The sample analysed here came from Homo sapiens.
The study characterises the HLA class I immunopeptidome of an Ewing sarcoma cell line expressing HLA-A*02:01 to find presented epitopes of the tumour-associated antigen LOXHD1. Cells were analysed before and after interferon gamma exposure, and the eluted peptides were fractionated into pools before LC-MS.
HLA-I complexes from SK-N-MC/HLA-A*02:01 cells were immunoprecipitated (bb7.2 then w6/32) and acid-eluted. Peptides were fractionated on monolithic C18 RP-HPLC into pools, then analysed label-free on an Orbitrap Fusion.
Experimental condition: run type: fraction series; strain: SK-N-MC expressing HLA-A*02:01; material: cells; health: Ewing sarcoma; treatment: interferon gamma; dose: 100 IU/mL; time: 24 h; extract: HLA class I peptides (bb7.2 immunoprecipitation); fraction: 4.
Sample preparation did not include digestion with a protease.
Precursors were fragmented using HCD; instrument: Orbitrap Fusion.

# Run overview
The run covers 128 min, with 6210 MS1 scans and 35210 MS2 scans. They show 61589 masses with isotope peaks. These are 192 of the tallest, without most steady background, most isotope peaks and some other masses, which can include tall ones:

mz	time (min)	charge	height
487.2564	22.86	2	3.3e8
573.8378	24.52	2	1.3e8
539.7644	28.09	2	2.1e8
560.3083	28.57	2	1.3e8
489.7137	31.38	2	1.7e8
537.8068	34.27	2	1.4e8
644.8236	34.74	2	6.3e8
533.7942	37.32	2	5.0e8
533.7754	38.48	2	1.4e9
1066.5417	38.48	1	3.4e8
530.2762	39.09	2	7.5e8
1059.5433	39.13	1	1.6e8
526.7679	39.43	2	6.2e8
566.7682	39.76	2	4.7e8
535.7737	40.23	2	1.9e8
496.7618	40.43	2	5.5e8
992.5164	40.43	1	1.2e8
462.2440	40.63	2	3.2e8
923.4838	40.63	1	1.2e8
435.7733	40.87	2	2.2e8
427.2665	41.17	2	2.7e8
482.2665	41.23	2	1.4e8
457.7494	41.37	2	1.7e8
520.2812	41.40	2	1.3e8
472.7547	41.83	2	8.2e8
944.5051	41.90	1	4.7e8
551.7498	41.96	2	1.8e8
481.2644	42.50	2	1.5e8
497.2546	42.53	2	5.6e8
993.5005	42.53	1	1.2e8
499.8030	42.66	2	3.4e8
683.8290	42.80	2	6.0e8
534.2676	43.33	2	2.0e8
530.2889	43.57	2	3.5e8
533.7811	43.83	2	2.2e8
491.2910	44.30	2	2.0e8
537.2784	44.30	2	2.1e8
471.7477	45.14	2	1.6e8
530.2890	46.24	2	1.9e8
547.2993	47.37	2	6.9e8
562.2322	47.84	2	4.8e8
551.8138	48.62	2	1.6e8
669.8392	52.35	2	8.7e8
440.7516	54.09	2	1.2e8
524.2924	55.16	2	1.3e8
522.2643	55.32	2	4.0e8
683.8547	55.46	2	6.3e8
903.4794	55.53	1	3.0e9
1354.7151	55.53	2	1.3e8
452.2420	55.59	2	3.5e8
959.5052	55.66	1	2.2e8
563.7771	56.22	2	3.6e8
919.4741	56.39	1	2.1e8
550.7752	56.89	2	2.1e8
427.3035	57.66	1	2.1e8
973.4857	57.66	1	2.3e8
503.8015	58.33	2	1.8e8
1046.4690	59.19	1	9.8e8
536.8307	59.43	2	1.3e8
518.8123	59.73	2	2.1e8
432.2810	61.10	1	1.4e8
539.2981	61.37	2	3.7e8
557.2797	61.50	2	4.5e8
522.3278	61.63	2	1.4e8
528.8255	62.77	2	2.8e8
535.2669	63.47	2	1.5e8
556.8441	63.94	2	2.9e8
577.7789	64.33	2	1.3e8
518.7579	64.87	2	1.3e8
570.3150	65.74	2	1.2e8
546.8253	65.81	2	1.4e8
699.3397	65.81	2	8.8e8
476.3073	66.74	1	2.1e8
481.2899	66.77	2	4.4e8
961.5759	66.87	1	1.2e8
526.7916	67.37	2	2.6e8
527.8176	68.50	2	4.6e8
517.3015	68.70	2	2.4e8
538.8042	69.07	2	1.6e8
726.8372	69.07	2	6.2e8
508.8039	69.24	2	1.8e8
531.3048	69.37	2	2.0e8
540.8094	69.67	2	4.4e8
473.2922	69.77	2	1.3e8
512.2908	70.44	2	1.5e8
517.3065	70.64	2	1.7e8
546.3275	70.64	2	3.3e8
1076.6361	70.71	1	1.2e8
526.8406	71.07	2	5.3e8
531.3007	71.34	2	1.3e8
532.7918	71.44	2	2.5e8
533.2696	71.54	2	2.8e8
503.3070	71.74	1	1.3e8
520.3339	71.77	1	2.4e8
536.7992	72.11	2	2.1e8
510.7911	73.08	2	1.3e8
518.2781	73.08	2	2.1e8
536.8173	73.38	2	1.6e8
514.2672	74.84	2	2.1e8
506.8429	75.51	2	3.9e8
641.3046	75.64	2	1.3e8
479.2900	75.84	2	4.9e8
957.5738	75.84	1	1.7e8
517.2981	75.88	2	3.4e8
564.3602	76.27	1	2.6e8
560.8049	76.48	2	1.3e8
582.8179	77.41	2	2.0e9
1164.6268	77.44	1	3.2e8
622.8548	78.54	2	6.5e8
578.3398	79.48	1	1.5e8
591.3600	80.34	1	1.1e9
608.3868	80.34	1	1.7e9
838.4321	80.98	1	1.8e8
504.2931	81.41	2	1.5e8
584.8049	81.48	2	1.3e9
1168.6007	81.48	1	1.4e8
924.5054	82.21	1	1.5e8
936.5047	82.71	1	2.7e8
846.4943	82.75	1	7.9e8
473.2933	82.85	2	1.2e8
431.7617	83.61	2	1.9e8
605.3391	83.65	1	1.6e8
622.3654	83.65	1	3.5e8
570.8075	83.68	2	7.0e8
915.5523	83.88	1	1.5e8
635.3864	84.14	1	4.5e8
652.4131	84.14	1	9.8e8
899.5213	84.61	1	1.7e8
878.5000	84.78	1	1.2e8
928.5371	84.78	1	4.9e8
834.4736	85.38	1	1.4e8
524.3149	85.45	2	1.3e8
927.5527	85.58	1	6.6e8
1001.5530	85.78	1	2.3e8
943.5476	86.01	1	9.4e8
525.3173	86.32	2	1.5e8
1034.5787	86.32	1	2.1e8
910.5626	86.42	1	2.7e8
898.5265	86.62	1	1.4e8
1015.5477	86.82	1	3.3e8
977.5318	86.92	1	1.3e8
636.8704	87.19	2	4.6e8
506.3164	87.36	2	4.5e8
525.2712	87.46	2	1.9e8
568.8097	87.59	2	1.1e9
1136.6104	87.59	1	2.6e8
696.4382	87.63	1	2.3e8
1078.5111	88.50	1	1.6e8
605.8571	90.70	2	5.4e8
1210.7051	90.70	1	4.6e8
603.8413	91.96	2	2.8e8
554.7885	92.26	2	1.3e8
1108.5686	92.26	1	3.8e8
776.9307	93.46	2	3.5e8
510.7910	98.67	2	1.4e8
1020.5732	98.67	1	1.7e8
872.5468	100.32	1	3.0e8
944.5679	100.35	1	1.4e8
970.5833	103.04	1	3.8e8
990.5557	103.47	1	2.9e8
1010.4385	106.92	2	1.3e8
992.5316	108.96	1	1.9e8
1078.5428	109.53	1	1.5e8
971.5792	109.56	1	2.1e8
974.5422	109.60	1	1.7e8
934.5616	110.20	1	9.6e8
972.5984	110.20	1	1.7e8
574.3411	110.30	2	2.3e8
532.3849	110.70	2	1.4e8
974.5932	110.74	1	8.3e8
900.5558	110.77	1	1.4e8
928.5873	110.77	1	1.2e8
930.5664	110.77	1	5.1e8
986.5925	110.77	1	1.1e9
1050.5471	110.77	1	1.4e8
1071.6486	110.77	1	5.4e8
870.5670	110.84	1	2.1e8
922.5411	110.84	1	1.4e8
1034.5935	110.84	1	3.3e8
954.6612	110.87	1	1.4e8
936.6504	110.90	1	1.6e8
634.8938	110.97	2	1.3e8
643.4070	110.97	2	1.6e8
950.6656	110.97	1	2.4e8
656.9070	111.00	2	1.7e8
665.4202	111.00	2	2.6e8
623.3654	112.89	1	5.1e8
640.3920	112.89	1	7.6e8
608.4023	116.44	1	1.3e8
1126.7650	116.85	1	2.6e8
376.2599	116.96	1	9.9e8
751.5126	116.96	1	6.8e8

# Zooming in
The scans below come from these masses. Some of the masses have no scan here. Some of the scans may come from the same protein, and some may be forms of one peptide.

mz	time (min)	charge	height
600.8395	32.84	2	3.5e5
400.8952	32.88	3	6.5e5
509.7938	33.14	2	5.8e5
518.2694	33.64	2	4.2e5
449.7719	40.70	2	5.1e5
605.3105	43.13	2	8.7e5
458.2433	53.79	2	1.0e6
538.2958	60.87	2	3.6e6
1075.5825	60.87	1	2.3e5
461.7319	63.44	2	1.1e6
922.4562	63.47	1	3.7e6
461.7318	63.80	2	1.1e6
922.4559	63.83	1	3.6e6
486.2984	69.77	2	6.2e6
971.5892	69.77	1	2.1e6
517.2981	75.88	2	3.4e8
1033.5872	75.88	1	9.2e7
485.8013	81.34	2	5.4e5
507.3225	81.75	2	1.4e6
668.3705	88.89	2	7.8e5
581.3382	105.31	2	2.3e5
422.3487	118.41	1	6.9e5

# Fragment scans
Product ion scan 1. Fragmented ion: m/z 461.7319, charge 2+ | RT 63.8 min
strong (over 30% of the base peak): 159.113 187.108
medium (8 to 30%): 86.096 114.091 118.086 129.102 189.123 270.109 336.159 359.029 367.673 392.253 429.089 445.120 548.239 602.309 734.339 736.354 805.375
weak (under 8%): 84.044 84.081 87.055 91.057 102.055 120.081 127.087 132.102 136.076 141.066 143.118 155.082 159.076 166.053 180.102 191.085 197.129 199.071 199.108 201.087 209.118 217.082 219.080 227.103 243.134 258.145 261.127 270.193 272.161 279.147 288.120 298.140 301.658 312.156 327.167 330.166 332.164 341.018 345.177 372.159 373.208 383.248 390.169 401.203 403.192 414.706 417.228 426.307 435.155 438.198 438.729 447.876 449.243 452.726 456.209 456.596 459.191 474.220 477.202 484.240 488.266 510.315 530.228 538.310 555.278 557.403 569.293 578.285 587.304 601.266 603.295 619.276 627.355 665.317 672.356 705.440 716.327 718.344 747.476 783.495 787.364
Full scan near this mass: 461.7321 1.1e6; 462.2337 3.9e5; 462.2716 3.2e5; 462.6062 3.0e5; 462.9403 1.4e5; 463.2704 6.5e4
Possible sequences:
#1 SVASEIM[Oxidation]AV 0.99
Interpreted peaks: 118.086 [y1], 189.123 [y2], 336.159 [y3], 449.243 [y4], 578.285 [y5], 665.317 [y6], 736.354 [y7], 187.108 [b2], 258.145 [b3], 345.177 [b4], 474.220 [b5], 587.304 [b6], 734.339 [b7], 805.375 [b8], 272.161 [y3-CH4SO], 672.356 [y7-CH4SO], 718.344 [y7-H2O], 327.167 [b4-H2O], 456.209 [b5-H2O], 569.293 [b6-H2O], 716.327 [b7-H2O], 787.364 [b8-H2O], 159.113 [a2], 452.726 [p-H2O++], 141.066 [internal AS-H2O], 159.076 [internal AS], 191.085 [internal M[Oxidation]A-CO], 199.071 [internal SE-H2O], 217.082 [internal SE], 219.080 [internal M[Oxidation]A], 243.134 [internal EI], 261.127 [internal IM[Oxidation]], 270.109 [internal ASE-H2O], 288.120 [internal ASE], 312.156 [internal SEI-H2O], 330.166 [internal SEI], 332.164 [internal IM[Oxidation]A], 372.159 [internal EIM[Oxidation]-H2O], 390.169 [internal EIM[Oxidation]], 401.203 [internal ASEI], 477.202 [internal SEIM[Oxidation]], 84.044 [Imm-E-H2O], 86.096 [Imm-L/I], 102.055 [Imm-E]

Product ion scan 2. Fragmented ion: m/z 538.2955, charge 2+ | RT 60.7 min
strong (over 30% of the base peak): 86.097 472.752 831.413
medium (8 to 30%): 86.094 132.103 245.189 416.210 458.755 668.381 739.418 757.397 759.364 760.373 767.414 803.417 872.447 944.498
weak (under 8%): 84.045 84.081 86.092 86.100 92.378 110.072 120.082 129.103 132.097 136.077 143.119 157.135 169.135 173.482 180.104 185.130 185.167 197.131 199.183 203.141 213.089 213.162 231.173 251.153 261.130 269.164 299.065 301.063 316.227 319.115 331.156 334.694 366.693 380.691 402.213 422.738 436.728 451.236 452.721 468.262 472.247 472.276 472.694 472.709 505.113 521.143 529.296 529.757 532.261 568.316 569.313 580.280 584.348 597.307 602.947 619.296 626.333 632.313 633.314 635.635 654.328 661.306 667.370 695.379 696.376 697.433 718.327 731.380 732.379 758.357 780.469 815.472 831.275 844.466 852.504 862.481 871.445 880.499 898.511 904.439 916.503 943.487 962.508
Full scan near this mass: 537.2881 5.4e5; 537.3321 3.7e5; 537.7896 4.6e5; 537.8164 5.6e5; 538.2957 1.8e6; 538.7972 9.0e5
Possible sequences:
#1 LM[Oxidation]DREVALL 0.99
Interpreted peaks: 132.103 [y1], 245.189 [y2], 316.227 [y3], 815.472 [y7], 962.508 [y8], 261.130 [b2], 532.261 [b4], 661.306 [b5], 331.156 [b5++], 760.373 [b6], 380.691 [b6++], 831.413 [b7], 416.210 [b7++], 944.498 [b8], 472.752 [b8++], 898.511 [y8-CH4SO], 197.131 [b2-CH4SO], 468.262 [b4-CH4SO], 597.307 [b5-CH4SO], 696.376 [b6-CH4SO], 767.414 [b7-CH4SO], 880.499 [b8-CH4SO], 633.314 [a5], 732.379 [a6], 803.417 [a7], 916.503 [a8], 529.296 [p-H2O++], 157.135 [internal AL-CO], 185.130 [internal AL], 84.045 [Imm-E-H2O], 86.097 [Imm-L/I]
Likely interfering peptide: VLDKQIM[Oxidation]VL, charge 2, m/z 537.82; its peaks: 213.162 [b2], 231.173 [y2], 584.348 [b5], 697.433 [b6], 844.466 [b7], 862.481 [y7]

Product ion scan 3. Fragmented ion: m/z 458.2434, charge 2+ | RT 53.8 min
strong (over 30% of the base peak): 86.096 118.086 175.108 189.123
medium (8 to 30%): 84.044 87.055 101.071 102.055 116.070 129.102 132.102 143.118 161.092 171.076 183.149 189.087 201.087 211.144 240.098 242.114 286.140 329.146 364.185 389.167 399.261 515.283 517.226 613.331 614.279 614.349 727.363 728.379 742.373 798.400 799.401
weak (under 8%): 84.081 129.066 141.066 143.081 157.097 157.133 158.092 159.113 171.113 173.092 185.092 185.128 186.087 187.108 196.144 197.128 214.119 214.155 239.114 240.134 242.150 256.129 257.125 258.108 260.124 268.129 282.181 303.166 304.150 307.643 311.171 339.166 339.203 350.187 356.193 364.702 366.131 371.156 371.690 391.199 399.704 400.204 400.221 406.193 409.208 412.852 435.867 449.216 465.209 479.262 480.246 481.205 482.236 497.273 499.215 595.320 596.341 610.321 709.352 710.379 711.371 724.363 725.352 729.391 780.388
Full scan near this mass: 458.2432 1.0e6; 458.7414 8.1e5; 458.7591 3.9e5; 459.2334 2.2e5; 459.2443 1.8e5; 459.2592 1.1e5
Possible sequences:
#1 STAEQPLAV 0.99
Interpreted peaks: 118.086 [y1], 189.123 [y2], 399.261 [y4], 189.087 [b2], 260.124 [b3], 389.167 [b4], 517.226 [b5], 614.279 [b6], 727.363 [b7], 798.400 [b8], 171.113 [y2-H2O], 710.379 [y7-NH3], 171.076 [b2-H2O], 242.114 [b3-H2O], 371.156 [b4-H2O], 499.215 [b5-H2O], 709.352 [b7-H2O], 780.388 [b8-H2O], 161.092 [a2], 282.181 [internal PLA], 329.146 [internal AEQ], 339.203 [internal QPL], 84.044 [Imm-E-H2O], 86.096 [Imm-L/I], 101.071 [Imm-Q], 102.055 [Imm-E]
Likely interfering peptide: QQVSGLEGV, charge 2, m/z 458.74; its peaks: 175.108 [y2], 257.125 [b2], 304.150 [y3], 356.193 [b3], 613.331 [b6], 742.373 [b7]

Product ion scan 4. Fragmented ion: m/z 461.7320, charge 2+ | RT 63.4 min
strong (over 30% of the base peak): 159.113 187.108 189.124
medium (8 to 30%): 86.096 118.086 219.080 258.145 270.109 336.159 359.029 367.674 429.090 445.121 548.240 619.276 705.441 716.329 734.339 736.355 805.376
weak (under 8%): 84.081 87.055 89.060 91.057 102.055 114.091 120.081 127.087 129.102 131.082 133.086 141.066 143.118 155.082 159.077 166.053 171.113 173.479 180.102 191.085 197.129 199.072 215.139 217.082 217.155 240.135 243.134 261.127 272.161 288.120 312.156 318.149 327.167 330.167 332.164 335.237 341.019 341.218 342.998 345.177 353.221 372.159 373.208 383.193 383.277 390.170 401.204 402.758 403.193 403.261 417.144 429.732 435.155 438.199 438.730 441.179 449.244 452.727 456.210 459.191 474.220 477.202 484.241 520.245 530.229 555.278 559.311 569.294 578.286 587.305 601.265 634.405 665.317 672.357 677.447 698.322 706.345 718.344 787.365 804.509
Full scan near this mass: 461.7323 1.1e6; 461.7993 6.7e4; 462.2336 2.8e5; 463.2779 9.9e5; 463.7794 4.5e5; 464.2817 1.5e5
The same precursor as scan 1 and at about the same time. Recurring here: that scan's b8, y1, y2, y3, y4, y5, y6 and y7.
Possible sequences:
#1 SVASEIM[Oxidation]AV 0.99
Interpreted peaks: 118.086 [y1], 189.124 [y2], 336.159 [y3], 449.244 [y4], 578.286 [y5], 665.317 [y6], 736.355 [y7], 187.108 [b2], 258.145 [b3], 345.177 [b4], 474.220 [b5], 587.305 [b6], 734.339 [b7], 805.376 [b8], 171.113 [y2-H2O], 272.161 [y3-CH4SO], 318.149 [y3-H2O], 672.357 [y7-CH4SO], 718.344 [y7-H2O], 240.135 [b3-H2O], 327.167 [b4-H2O], 456.210 [b5-H2O], 569.294 [b6-H2O], 716.329 [b7-H2O], 787.365 [b8-H2O], 159.113 [a2], 559.311 [a6], 706.345 [a7], 429.732 [p-CH4SO++], 452.727 [p-H2O++], 131.082 [internal AS-CO], 141.066 [internal AS-H2O], 159.077 [internal AS], 191.085 [internal M[Oxidation]A-CO], 199.072 [internal SE-H2O], 215.139 [internal EI-CO], 217.082 [internal SE], 219.080 [internal M[Oxidation]A], 243.134 [internal EI], 261.127 [internal IM[Oxidation]], 270.109 [internal ASE-H2O], 288.120 [internal ASE], 312.156 [internal SEI-H2O], 330.167 [internal SEI], 332.164 [internal IM[Oxidation]A], 372.159 [internal EIM[Oxidation]-H2O], 390.170 [internal EIM[Oxidation]], 401.204 [internal ASEI], 477.202 [internal SEIM[Oxidation]], 86.096 [Imm-L/I], 102.055 [Imm-E]

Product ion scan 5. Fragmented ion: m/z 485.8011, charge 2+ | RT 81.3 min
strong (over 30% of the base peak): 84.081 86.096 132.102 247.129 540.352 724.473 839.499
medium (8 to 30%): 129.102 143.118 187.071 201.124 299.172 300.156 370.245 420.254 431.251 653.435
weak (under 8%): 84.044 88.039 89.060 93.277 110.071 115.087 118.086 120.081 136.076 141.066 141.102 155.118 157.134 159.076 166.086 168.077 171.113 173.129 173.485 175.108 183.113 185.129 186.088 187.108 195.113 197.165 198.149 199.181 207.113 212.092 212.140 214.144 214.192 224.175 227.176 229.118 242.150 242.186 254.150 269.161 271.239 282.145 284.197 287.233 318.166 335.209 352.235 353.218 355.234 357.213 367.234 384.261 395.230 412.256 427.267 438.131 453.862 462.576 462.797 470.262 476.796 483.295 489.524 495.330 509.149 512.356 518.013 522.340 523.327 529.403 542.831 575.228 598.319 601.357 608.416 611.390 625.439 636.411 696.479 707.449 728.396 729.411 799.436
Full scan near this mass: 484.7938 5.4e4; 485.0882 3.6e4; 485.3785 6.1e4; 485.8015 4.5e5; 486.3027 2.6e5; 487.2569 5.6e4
Possible sequences:
#1 KLQGILADL 0.99
Interpreted peaks: 132.102 [y1], 247.129 [y2], 318.166 [y3], 431.251 [y4], 601.357 [y6], 729.411 [y7], 242.186 [b2], 370.245 [b3], 427.267 [b4], 540.352 [b5], 653.435 [b6], 724.473 [b7], 839.499 [b8], 420.254 [b8++], 229.118 [y2-H2O], 300.156 [y3-H2O], 224.175 [b2-H2O], 352.235 [b3-H2O], 353.218 [b3-NH3], 522.340 [b5-H2O], 523.327 [b5-NH3], 636.411 [b6-NH3], 707.449 [b7-NH3], 214.192 [a2], 512.356 [a5], 625.439 [a6], 696.479 [a7], 476.796 [p-H2O++], 143.118 [internal GI-CO], 157.134 [internal LA-CO], 159.076 [internal AD-CO], 171.113 [internal GI], 185.129 [internal LA], 186.088 [internal QG], 187.071 [internal AD], 199.181 [internal IL-CO], 227.176 [internal IL], 242.150 [internal LQ], 284.197 [internal GIL], 299.172 [internal LQG], 355.234 [internal GILA], 412.256 [internal LQGI], 84.044 [Imm-Q-NH3], 84.081 [Imm-K-NH3], 86.096 [Imm-L/I], 88.039 [Imm-D]

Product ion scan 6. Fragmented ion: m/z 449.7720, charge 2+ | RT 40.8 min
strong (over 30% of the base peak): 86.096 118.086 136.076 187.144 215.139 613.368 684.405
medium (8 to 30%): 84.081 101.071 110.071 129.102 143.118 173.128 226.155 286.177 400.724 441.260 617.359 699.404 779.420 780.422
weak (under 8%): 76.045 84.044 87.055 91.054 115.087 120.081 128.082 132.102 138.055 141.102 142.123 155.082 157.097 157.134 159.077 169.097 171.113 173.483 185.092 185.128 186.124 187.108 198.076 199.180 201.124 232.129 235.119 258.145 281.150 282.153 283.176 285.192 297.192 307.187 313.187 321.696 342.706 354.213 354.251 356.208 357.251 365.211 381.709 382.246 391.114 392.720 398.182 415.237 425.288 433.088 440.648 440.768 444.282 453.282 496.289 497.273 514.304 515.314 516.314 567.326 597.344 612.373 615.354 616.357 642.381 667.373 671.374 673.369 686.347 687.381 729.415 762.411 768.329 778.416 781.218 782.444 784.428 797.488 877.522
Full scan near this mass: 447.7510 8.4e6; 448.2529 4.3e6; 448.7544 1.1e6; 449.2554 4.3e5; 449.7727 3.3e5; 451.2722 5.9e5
Possible sequences:
#1 TLAPKGVNV 0.99
Interpreted peaks: 118.086 [y1], 232.129 [y2], 516.314 [y5], 613.368 [y6], 307.187 [y6++], 684.405 [y7], 342.706 [y7++], 797.488 [y8], 215.139 [b2], 286.177 [b3], 313.187 [y3-H2O], 667.373 [y7-NH3], 187.144 [a2], 440.768 [p-H2O++], 441.260 [p-NH3++], 129.102 [internal GV-CO], 141.102 [internal AP-CO], 157.097 [internal GV], 157.134 [internal LA-CO], 169.097 [internal AP], 185.128 [internal LA], 186.124 [internal KG], 226.155 [internal PK], 283.176 [internal PKG], 285.192 [internal KGV], 297.192 [internal APK], 354.213 [internal APKG], 382.246 [internal PKGV], 496.289 [internal PKGVN], 84.081 [Imm-K-NH3], 86.096 [Imm-L/I], 87.055 [Imm-N]

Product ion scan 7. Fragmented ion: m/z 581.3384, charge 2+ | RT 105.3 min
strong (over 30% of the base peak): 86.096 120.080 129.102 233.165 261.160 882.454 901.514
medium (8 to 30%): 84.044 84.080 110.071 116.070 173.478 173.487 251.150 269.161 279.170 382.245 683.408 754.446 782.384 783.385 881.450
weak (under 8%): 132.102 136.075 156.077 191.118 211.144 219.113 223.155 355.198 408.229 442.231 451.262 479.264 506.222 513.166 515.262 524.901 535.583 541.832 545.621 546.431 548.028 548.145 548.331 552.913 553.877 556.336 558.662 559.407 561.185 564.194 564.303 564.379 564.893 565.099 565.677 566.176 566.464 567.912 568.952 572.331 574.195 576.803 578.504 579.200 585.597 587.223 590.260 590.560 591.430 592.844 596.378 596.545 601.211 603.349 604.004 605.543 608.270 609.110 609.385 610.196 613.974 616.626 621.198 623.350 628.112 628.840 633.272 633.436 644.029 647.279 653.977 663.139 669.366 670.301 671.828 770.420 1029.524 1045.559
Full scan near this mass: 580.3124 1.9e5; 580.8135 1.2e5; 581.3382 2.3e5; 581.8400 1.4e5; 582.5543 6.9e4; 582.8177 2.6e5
Possible sequences:
#1 FLFASTILHL 0.99
Interpreted peaks: 132.102 [y1], 269.161 [y2], 382.245 [y3], 596.378 [y5], 683.408 [y6], 754.446 [y7], 901.514 [y8], 451.262 [y8++], 261.160 [b2], 408.229 [b3], 479.264 [b4], 251.150 [y2-H2O], 233.165 [a2], 572.331 [p-H2O++], 191.118 [internal FA-CO], 219.113 [internal FA], 86.096 [Imm-L/I], 110.071 [Imm-H], 120.080 [Imm-F]

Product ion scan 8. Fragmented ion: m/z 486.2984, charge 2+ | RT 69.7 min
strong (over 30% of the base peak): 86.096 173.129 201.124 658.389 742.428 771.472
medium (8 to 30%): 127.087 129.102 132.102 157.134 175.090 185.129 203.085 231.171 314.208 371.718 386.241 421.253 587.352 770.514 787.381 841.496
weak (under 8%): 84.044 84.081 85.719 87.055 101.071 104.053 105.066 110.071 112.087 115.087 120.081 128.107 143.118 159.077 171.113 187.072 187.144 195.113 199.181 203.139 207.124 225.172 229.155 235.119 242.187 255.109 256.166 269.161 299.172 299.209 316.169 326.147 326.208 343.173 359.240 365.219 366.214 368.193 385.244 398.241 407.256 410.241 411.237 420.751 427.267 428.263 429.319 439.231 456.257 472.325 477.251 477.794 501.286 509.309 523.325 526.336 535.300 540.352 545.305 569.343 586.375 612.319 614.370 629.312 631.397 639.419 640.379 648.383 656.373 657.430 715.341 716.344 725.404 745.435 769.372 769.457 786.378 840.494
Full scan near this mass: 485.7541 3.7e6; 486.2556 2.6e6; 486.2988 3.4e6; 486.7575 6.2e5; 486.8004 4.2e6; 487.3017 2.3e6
Possible sequences:
#1 SIIADRIAL 0.99
Interpreted peaks: 132.102 [y1], 203.139 [y2], 472.325 [y4], 587.352 [y5], 658.389 [y6], 771.472 [y7], 386.241 [y7++], 201.124 [b2], 314.208 [b3], 385.244 [b4], 656.373 [b6], 769.457 [b7], 840.494 [b8], 420.751 [b8++], 185.129 [y2-H2O], 569.343 [y5-H2O], 640.379 [y6-H2O], 173.129 [a2], 159.077 [internal AD-CO], 187.072 [internal AD], 343.173 [internal ADR], 456.257 [internal IADR], 86.096 [Imm-L/I], 112.087 [Imm-R-NH3]
Likely interfering peptide: AMIKGLQVL, charge 2, m/z 486.80; its peaks: 203.085 [b2], 231.171 [y2], 316.169 [b3], 501.286 [b5], 614.370 [b6], 657.430 [y6], 742.428 [b7], 770.514 [y7], 841.496 [b8]

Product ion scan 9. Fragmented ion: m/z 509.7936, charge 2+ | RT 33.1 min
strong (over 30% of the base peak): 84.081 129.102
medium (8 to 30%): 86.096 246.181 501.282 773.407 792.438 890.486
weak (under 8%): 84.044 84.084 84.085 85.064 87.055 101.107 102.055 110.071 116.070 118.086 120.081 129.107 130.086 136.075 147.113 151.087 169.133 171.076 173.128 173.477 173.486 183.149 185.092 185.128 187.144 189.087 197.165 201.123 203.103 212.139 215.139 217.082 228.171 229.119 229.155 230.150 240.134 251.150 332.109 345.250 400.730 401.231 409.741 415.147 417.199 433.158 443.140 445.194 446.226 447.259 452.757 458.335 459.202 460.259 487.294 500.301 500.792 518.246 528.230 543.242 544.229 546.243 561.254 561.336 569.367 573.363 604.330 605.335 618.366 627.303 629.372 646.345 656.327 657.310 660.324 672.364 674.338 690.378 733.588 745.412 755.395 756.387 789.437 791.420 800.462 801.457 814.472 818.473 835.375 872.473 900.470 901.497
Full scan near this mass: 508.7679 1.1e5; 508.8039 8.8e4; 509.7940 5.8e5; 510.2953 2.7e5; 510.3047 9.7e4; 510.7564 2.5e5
Possible sequences:
#1 KTTDDIVKV 0.99
Interpreted peaks: 118.086 [y1], 246.181 [y2], 345.250 [y3], 458.335 [y4], 573.363 [y5], 789.437 [y7], 890.486 [y8], 230.150 [b2], 446.226 [b4], 561.254 [b5], 674.338 [b6], 773.407 [b7], 901.497 [b8], 228.171 [y2-H2O], 229.155 [y2-NH3], 872.473 [y8-H2O], 212.139 [b2-H2O], 543.242 [b5-H2O], 544.229 [b5-NH3], 656.327 [b6-H2O], 657.310 [b6-NH3], 755.395 [b7-H2O], 756.387 [b7-NH3], 101.107 [a1], 646.345 [a6], 745.412 [a7], 500.792 [p-H2O++], 501.282 [p-NH3++], 332.109 [internal TDD], 433.158 [internal TTDD], 445.194 [internal TDDI], 84.081 [Imm-K-NH3], 86.096 [Imm-L/I]

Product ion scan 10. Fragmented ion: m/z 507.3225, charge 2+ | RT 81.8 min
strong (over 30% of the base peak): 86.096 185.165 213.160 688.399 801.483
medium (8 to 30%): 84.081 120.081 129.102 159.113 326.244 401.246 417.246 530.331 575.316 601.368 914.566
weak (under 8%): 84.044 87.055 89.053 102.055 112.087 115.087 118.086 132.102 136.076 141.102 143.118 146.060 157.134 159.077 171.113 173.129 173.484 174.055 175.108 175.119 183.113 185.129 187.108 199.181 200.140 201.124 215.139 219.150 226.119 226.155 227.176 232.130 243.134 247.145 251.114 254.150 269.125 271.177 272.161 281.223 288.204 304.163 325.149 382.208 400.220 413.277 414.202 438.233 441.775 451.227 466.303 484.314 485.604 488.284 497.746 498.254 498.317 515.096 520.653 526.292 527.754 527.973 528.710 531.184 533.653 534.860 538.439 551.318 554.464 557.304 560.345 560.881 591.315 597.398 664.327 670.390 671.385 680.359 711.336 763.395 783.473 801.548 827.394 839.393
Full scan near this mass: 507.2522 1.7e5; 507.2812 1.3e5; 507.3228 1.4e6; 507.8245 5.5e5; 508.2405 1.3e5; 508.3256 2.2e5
Possible sequences:
#1 VLLSALERL 0.99
Interpreted peaks: 132.102 [y1], 288.204 [y2], 417.246 [y3], 530.331 [y4], 601.368 [y5], 688.399 [y6], 801.483 [y7], 401.246 [y7++], 914.566 [y8], 213.160 [b2], 326.244 [b3], 413.277 [b4], 484.314 [b5], 597.398 [b6], 441.775 [b8++], 271.177 [y2-NH3], 400.220 [y3-NH3], 670.390 [y6-H2O], 783.473 [y7-H2O], 466.303 [b5-H2O], 185.165 [a2], 498.317 [p-H2O++], 157.134 [internal AL-CO], 159.077 [internal SA], 173.129 [internal LS-CO], 183.113 [internal LS-H2O], 185.129 [internal AL], 199.181 [internal LL-CO], 201.124 [internal LS], 215.139 [internal LE-CO], 227.176 [internal LL], 243.134 [internal LE], 254.150 [internal LSA-H2O], 272.161 [internal LSA], 84.044 [Imm-E-H2O], 86.096 [Imm-L/I], 102.055 [Imm-E], 112.087 [Imm-R-NH3]

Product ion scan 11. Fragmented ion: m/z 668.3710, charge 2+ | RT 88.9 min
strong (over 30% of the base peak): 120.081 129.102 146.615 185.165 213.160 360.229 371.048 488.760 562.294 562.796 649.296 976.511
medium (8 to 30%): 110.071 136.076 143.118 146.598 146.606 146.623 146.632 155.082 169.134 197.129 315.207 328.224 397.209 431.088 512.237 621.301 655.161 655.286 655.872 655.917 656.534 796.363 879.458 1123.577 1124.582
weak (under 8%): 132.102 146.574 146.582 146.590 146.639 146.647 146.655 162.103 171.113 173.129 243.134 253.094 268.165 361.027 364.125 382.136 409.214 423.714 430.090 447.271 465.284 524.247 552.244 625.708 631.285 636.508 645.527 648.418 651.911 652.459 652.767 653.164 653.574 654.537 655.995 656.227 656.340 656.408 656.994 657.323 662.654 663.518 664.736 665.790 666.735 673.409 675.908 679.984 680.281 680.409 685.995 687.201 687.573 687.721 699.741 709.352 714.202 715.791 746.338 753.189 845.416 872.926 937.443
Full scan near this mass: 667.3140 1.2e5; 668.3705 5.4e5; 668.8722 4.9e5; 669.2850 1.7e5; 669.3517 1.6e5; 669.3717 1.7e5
Possible sequences:
#1 VLFPGIEDHPVL 0.99
Interpreted peaks: 132.102 [y1], 328.224 [y3], 465.284 [y4], 709.352 [y6], 879.458 [y8], 976.511 [y9], 488.760 [y9++], 1123.577 [y10], 562.294 [y10++], 213.160 [b2], 360.229 [b3], 447.271 [y4-H2O], 185.165 [a2], 268.165 [internal PGI], 364.125 [internal EDH-H2O], 382.136 [internal EDH], 397.209 [internal PGIE], 512.237 [internal PGIED], 649.296 [internal PGIEDH], 110.071 [Imm-H], 120.081 [Imm-F], 562.796 [y10++ iso1], 1124.582 [y10 iso1]

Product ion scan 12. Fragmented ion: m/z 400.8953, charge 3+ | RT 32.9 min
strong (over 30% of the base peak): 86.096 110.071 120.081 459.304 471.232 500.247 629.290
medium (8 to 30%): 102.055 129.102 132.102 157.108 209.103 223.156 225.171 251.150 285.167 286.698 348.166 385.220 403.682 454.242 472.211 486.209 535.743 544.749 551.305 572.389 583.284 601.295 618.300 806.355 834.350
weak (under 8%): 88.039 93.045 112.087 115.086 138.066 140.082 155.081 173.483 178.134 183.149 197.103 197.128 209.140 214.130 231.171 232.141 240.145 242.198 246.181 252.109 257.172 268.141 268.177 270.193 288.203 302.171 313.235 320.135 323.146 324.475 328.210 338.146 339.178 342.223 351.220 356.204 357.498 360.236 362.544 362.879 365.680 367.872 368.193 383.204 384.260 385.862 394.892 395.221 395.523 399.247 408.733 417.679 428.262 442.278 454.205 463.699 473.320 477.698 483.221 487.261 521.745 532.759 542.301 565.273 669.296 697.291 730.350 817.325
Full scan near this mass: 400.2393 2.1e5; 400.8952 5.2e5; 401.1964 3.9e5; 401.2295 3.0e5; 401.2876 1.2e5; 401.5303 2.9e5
Possible sequences:
#1 RLDDEIGRKV 0.99
Interpreted peaks: 246.181 [y2], 459.304 [y4], 572.389 [y5], 286.698 [y5++], 351.220 [y6++], 408.733 [y7++], 270.193 [b2], 385.220 [b3], 500.247 [b4], 629.290 [b5], 542.301 [b9++], 442.278 [y4-NH3], 368.193 [b3-NH3], 483.221 [b4-NH3], 242.198 [a2], 601.295 [a5], 394.892 [p-H2O+++], 395.221 [p-NH3+++], 342.223 [internal GRK], 86.096 [Imm-L/I], 88.039 [Imm-D], 102.055 [Imm-E], 112.087 [Imm-R-NH3]

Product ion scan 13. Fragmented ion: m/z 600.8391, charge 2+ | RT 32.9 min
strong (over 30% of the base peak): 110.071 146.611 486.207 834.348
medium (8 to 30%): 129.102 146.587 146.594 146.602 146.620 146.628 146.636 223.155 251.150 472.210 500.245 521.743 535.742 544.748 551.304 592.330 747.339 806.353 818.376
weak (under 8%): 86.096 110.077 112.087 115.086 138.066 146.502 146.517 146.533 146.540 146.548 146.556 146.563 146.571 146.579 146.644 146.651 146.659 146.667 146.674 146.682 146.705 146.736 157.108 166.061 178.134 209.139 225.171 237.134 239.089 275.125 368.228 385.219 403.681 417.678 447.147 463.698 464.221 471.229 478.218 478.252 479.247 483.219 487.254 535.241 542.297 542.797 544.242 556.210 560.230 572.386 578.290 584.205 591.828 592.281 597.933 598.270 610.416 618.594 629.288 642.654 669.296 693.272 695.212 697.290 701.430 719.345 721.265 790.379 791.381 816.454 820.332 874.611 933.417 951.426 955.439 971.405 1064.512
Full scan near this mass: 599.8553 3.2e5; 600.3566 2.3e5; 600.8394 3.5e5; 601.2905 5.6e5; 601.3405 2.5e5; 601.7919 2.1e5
The same neutral mass as scan 12, in a different charge state and at about the same time. Recurring here: that scan's b3, b4, b5, b9++ and y5.
Possible sequences:
#1 RLDDEIGRKV 0.90
Interpreted peaks: 572.386 [y5], 701.430 [y6], 816.454 [y7], 385.219 [b3], 500.245 [b4], 629.288 [b5], 478.252 [b8++], 542.297 [b9++], 483.219 [b4-NH3], 591.828 [p-H2O++], 86.096 [Imm-L/I], 112.087 [Imm-R-NH3], 542.797 [b9++ iso1]

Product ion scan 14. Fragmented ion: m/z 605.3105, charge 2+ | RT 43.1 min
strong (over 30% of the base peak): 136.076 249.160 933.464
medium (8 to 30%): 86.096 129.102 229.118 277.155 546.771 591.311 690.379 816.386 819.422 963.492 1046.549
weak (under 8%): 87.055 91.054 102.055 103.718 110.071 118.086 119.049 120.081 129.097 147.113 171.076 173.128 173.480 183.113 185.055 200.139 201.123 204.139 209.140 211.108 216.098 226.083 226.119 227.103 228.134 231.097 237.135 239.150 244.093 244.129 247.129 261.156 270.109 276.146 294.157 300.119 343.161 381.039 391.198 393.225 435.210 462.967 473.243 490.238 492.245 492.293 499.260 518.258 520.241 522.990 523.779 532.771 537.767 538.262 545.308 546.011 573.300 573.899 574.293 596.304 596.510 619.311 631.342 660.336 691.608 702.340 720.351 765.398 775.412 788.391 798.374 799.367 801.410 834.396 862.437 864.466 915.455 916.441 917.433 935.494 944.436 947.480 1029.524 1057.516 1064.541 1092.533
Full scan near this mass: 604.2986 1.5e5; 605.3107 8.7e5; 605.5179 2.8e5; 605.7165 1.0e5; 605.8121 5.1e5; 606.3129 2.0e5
Possible sequences:
#1 YLNEVRSTEV 0.99
Interpreted peaks: 118.086 [y1], 247.129 [y2], 435.210 [y4], 591.311 [y5], 690.379 [y6], 819.422 [y7], 933.464 [y8], 1046.549 [y9], 523.779 [y9++], 277.155 [b2], 391.198 [b3], 520.241 [b4], 619.311 [b5], 775.412 [b6], 862.437 [b7], 963.492 [b8], 1092.533 [b9], 546.771 [b9++], 229.118 [y2-H2O], 573.300 [y5-H2O], 801.410 [y7-H2O], 915.455 [y8-H2O], 916.441 [y8-NH3], 1029.524 [y9-NH3], 473.243 [b8-H2O++], 537.767 [b9-H2O++], 538.262 [b9-NH3++], 249.160 [a2], 492.245 [a4], 935.494 [a8], 1064.541 [a9], 596.304 [p-H2O++], 200.139 [internal LN-CO], 216.098 [internal NE-CO], 226.083 [internal NE-H2O], 228.134 [internal LN], 231.097 [internal TE], 244.093 [internal NE], 343.161 [internal NEV], 499.260 [internal NEVR], 86.096 [Imm-L/I], 87.055 [Imm-N], 102.055 [Imm-E], 136.076 [Imm-Y]

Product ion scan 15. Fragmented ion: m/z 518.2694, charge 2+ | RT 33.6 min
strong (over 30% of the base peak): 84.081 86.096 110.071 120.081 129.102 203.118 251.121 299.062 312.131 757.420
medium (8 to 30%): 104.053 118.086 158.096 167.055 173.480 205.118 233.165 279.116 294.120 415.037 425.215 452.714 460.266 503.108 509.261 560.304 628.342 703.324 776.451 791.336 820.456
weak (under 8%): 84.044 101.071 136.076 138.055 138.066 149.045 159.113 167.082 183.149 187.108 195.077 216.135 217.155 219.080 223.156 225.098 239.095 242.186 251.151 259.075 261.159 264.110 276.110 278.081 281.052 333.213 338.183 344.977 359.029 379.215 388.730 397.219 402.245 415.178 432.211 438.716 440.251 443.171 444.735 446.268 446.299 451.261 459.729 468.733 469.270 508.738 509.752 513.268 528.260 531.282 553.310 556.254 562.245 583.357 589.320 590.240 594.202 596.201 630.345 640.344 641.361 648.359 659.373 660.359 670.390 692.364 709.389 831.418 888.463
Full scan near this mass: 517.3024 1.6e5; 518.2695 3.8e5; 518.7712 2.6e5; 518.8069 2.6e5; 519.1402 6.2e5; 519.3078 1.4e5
Possible sequences:
#1 FMSSHIKSV 0.99
Interpreted peaks: 118.086 [y1], 205.118 [y2], 333.213 [y3], 446.299 [y4], 583.357 [y5], 670.390 [y6], 757.420 [y7], 379.215 [y7++], 888.463 [y8], 444.735 [y8++], 279.116 [b2], 590.240 [b5], 703.324 [b6], 831.418 [b7], 459.729 [b8++], 187.108 [y2-H2O], 251.121 [a2], 562.245 [a5], 509.261 [p-H2O++], 509.752 [p-NH3++], 294.120 [internal SSH-H2O], 312.131 [internal SSH], 338.183 [internal SHI], 425.215 [internal SSHI], 443.171 [internal MSSH], 84.081 [Imm-K-NH3], 86.096 [Imm-L/I], 104.053 [Imm-M], 110.071 [Imm-H], 120.081 [Imm-F]
Likely interfering peptide: FLKESSKVV, charge 2, m/z 518.81; its peaks: 217.155 [y2], 261.159 [b2], 648.359 [y6], 692.364 [b6], 776.451 [y7], 820.456 [b7]

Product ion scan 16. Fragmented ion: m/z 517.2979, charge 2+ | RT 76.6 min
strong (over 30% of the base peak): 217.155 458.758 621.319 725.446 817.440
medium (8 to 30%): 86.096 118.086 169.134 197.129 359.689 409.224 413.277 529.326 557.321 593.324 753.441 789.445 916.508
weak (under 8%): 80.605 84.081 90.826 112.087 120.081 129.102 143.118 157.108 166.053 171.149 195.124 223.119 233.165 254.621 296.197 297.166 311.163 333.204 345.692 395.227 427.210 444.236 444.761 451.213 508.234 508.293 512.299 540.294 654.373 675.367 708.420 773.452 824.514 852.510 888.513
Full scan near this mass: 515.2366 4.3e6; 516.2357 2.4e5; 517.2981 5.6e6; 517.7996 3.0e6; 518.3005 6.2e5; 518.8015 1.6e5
Possible sequences:
#1 RM[Oxidation]FGIPVVV 0.99
Interpreted peaks: 118.086 [y1], 217.155 [y2], 413.277 [y4], 451.213 [b3], 508.234 [b4], 254.621 [b4++], 621.319 [b5], 311.163 [b5++], 359.689 [b6++], 817.440 [b7], 409.224 [b7++], 916.508 [b8], 458.758 [b8++], 444.236 [b4-CH4SO], 557.321 [b5-CH4SO], 654.373 [b6-CH4SO], 753.441 [b7-CH4SO], 852.510 [b8-CH4SO], 593.324 [a5], 789.445 [a7], 888.513 [a8], 508.293 [p-H2O++], 169.134 [internal PV-CO], 197.129 [internal PV], 296.197 [internal PVV], 86.096 [Imm-L/I], 112.087 [Imm-R-NH3], 120.081 [Imm-F]

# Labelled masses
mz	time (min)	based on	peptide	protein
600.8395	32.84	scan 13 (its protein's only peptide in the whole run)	RLDDEIGRKV	TBC1D31 (rests on one peptide)
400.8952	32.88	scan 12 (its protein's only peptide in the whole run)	RLDDEIGRKV	TBC1D31 (rests on one peptide)
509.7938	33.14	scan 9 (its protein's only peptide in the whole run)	KTTDDIVKV	RABL6 (rests on one peptide)
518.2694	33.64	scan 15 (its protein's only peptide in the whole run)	FMSSHIKSV	ZBTB33 (rests on one peptide)
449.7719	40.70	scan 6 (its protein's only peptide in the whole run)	TLAPKGVNV	PLD3 (rests on one peptide)
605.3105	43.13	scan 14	YLNEVRSTEV	TGFBRAP1
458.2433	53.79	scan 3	STAEQPLAV	TGFBRAP1
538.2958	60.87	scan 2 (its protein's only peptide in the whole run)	LM[Oxidation]DREVALL	SPATS2 (rests on one peptide)
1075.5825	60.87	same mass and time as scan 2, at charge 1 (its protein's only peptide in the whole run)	LM[Oxidation]DREVALL	SPATS2 (rests on one peptide)
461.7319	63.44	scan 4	SVASEIM[Oxidation]AV	MTHFD1
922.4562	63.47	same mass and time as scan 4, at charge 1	SVASEIM[Oxidation]AV	MTHFD1
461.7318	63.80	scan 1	SVASEIM[Oxidation]AV	MTHFD1
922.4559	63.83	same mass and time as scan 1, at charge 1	SVASEIM[Oxidation]AV	MTHFD1
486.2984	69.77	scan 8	SIIADRIAL	MTHFD1
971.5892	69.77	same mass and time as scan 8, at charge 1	SIIADRIAL	MTHFD1
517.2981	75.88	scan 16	RM[Oxidation]FGIPVVV	MTHFD1
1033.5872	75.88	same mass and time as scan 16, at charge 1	RM[Oxidation]FGIPVVV	MTHFD1
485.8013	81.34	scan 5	KLQGILADL	STRN4
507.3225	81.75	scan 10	VLLSALERL	MTHFD1
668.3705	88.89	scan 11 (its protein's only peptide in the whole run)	VLFPGIEDHPVL	PLXNA1 (or a close relative) (rests on one peptide)
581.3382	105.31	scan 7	FLFASTILHL	DAD1
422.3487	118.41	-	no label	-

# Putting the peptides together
- Scans 1, 4, 8, 10 and 16: 4 peptides of C-1-tetrahydrofolate synthase, cytoplasmic (MTHFD1, P11586). These scans cover residues 355-363, 564-572, 648-656 and 746-754 of its 935 residues.
- Scans 3 and 14: 2 peptides of Transforming growth factor-beta receptor-associated protein 1 (TGFBRAP1, Q8WUH2). These scans cover residues 165-173 and 431-440 of its 860 residues.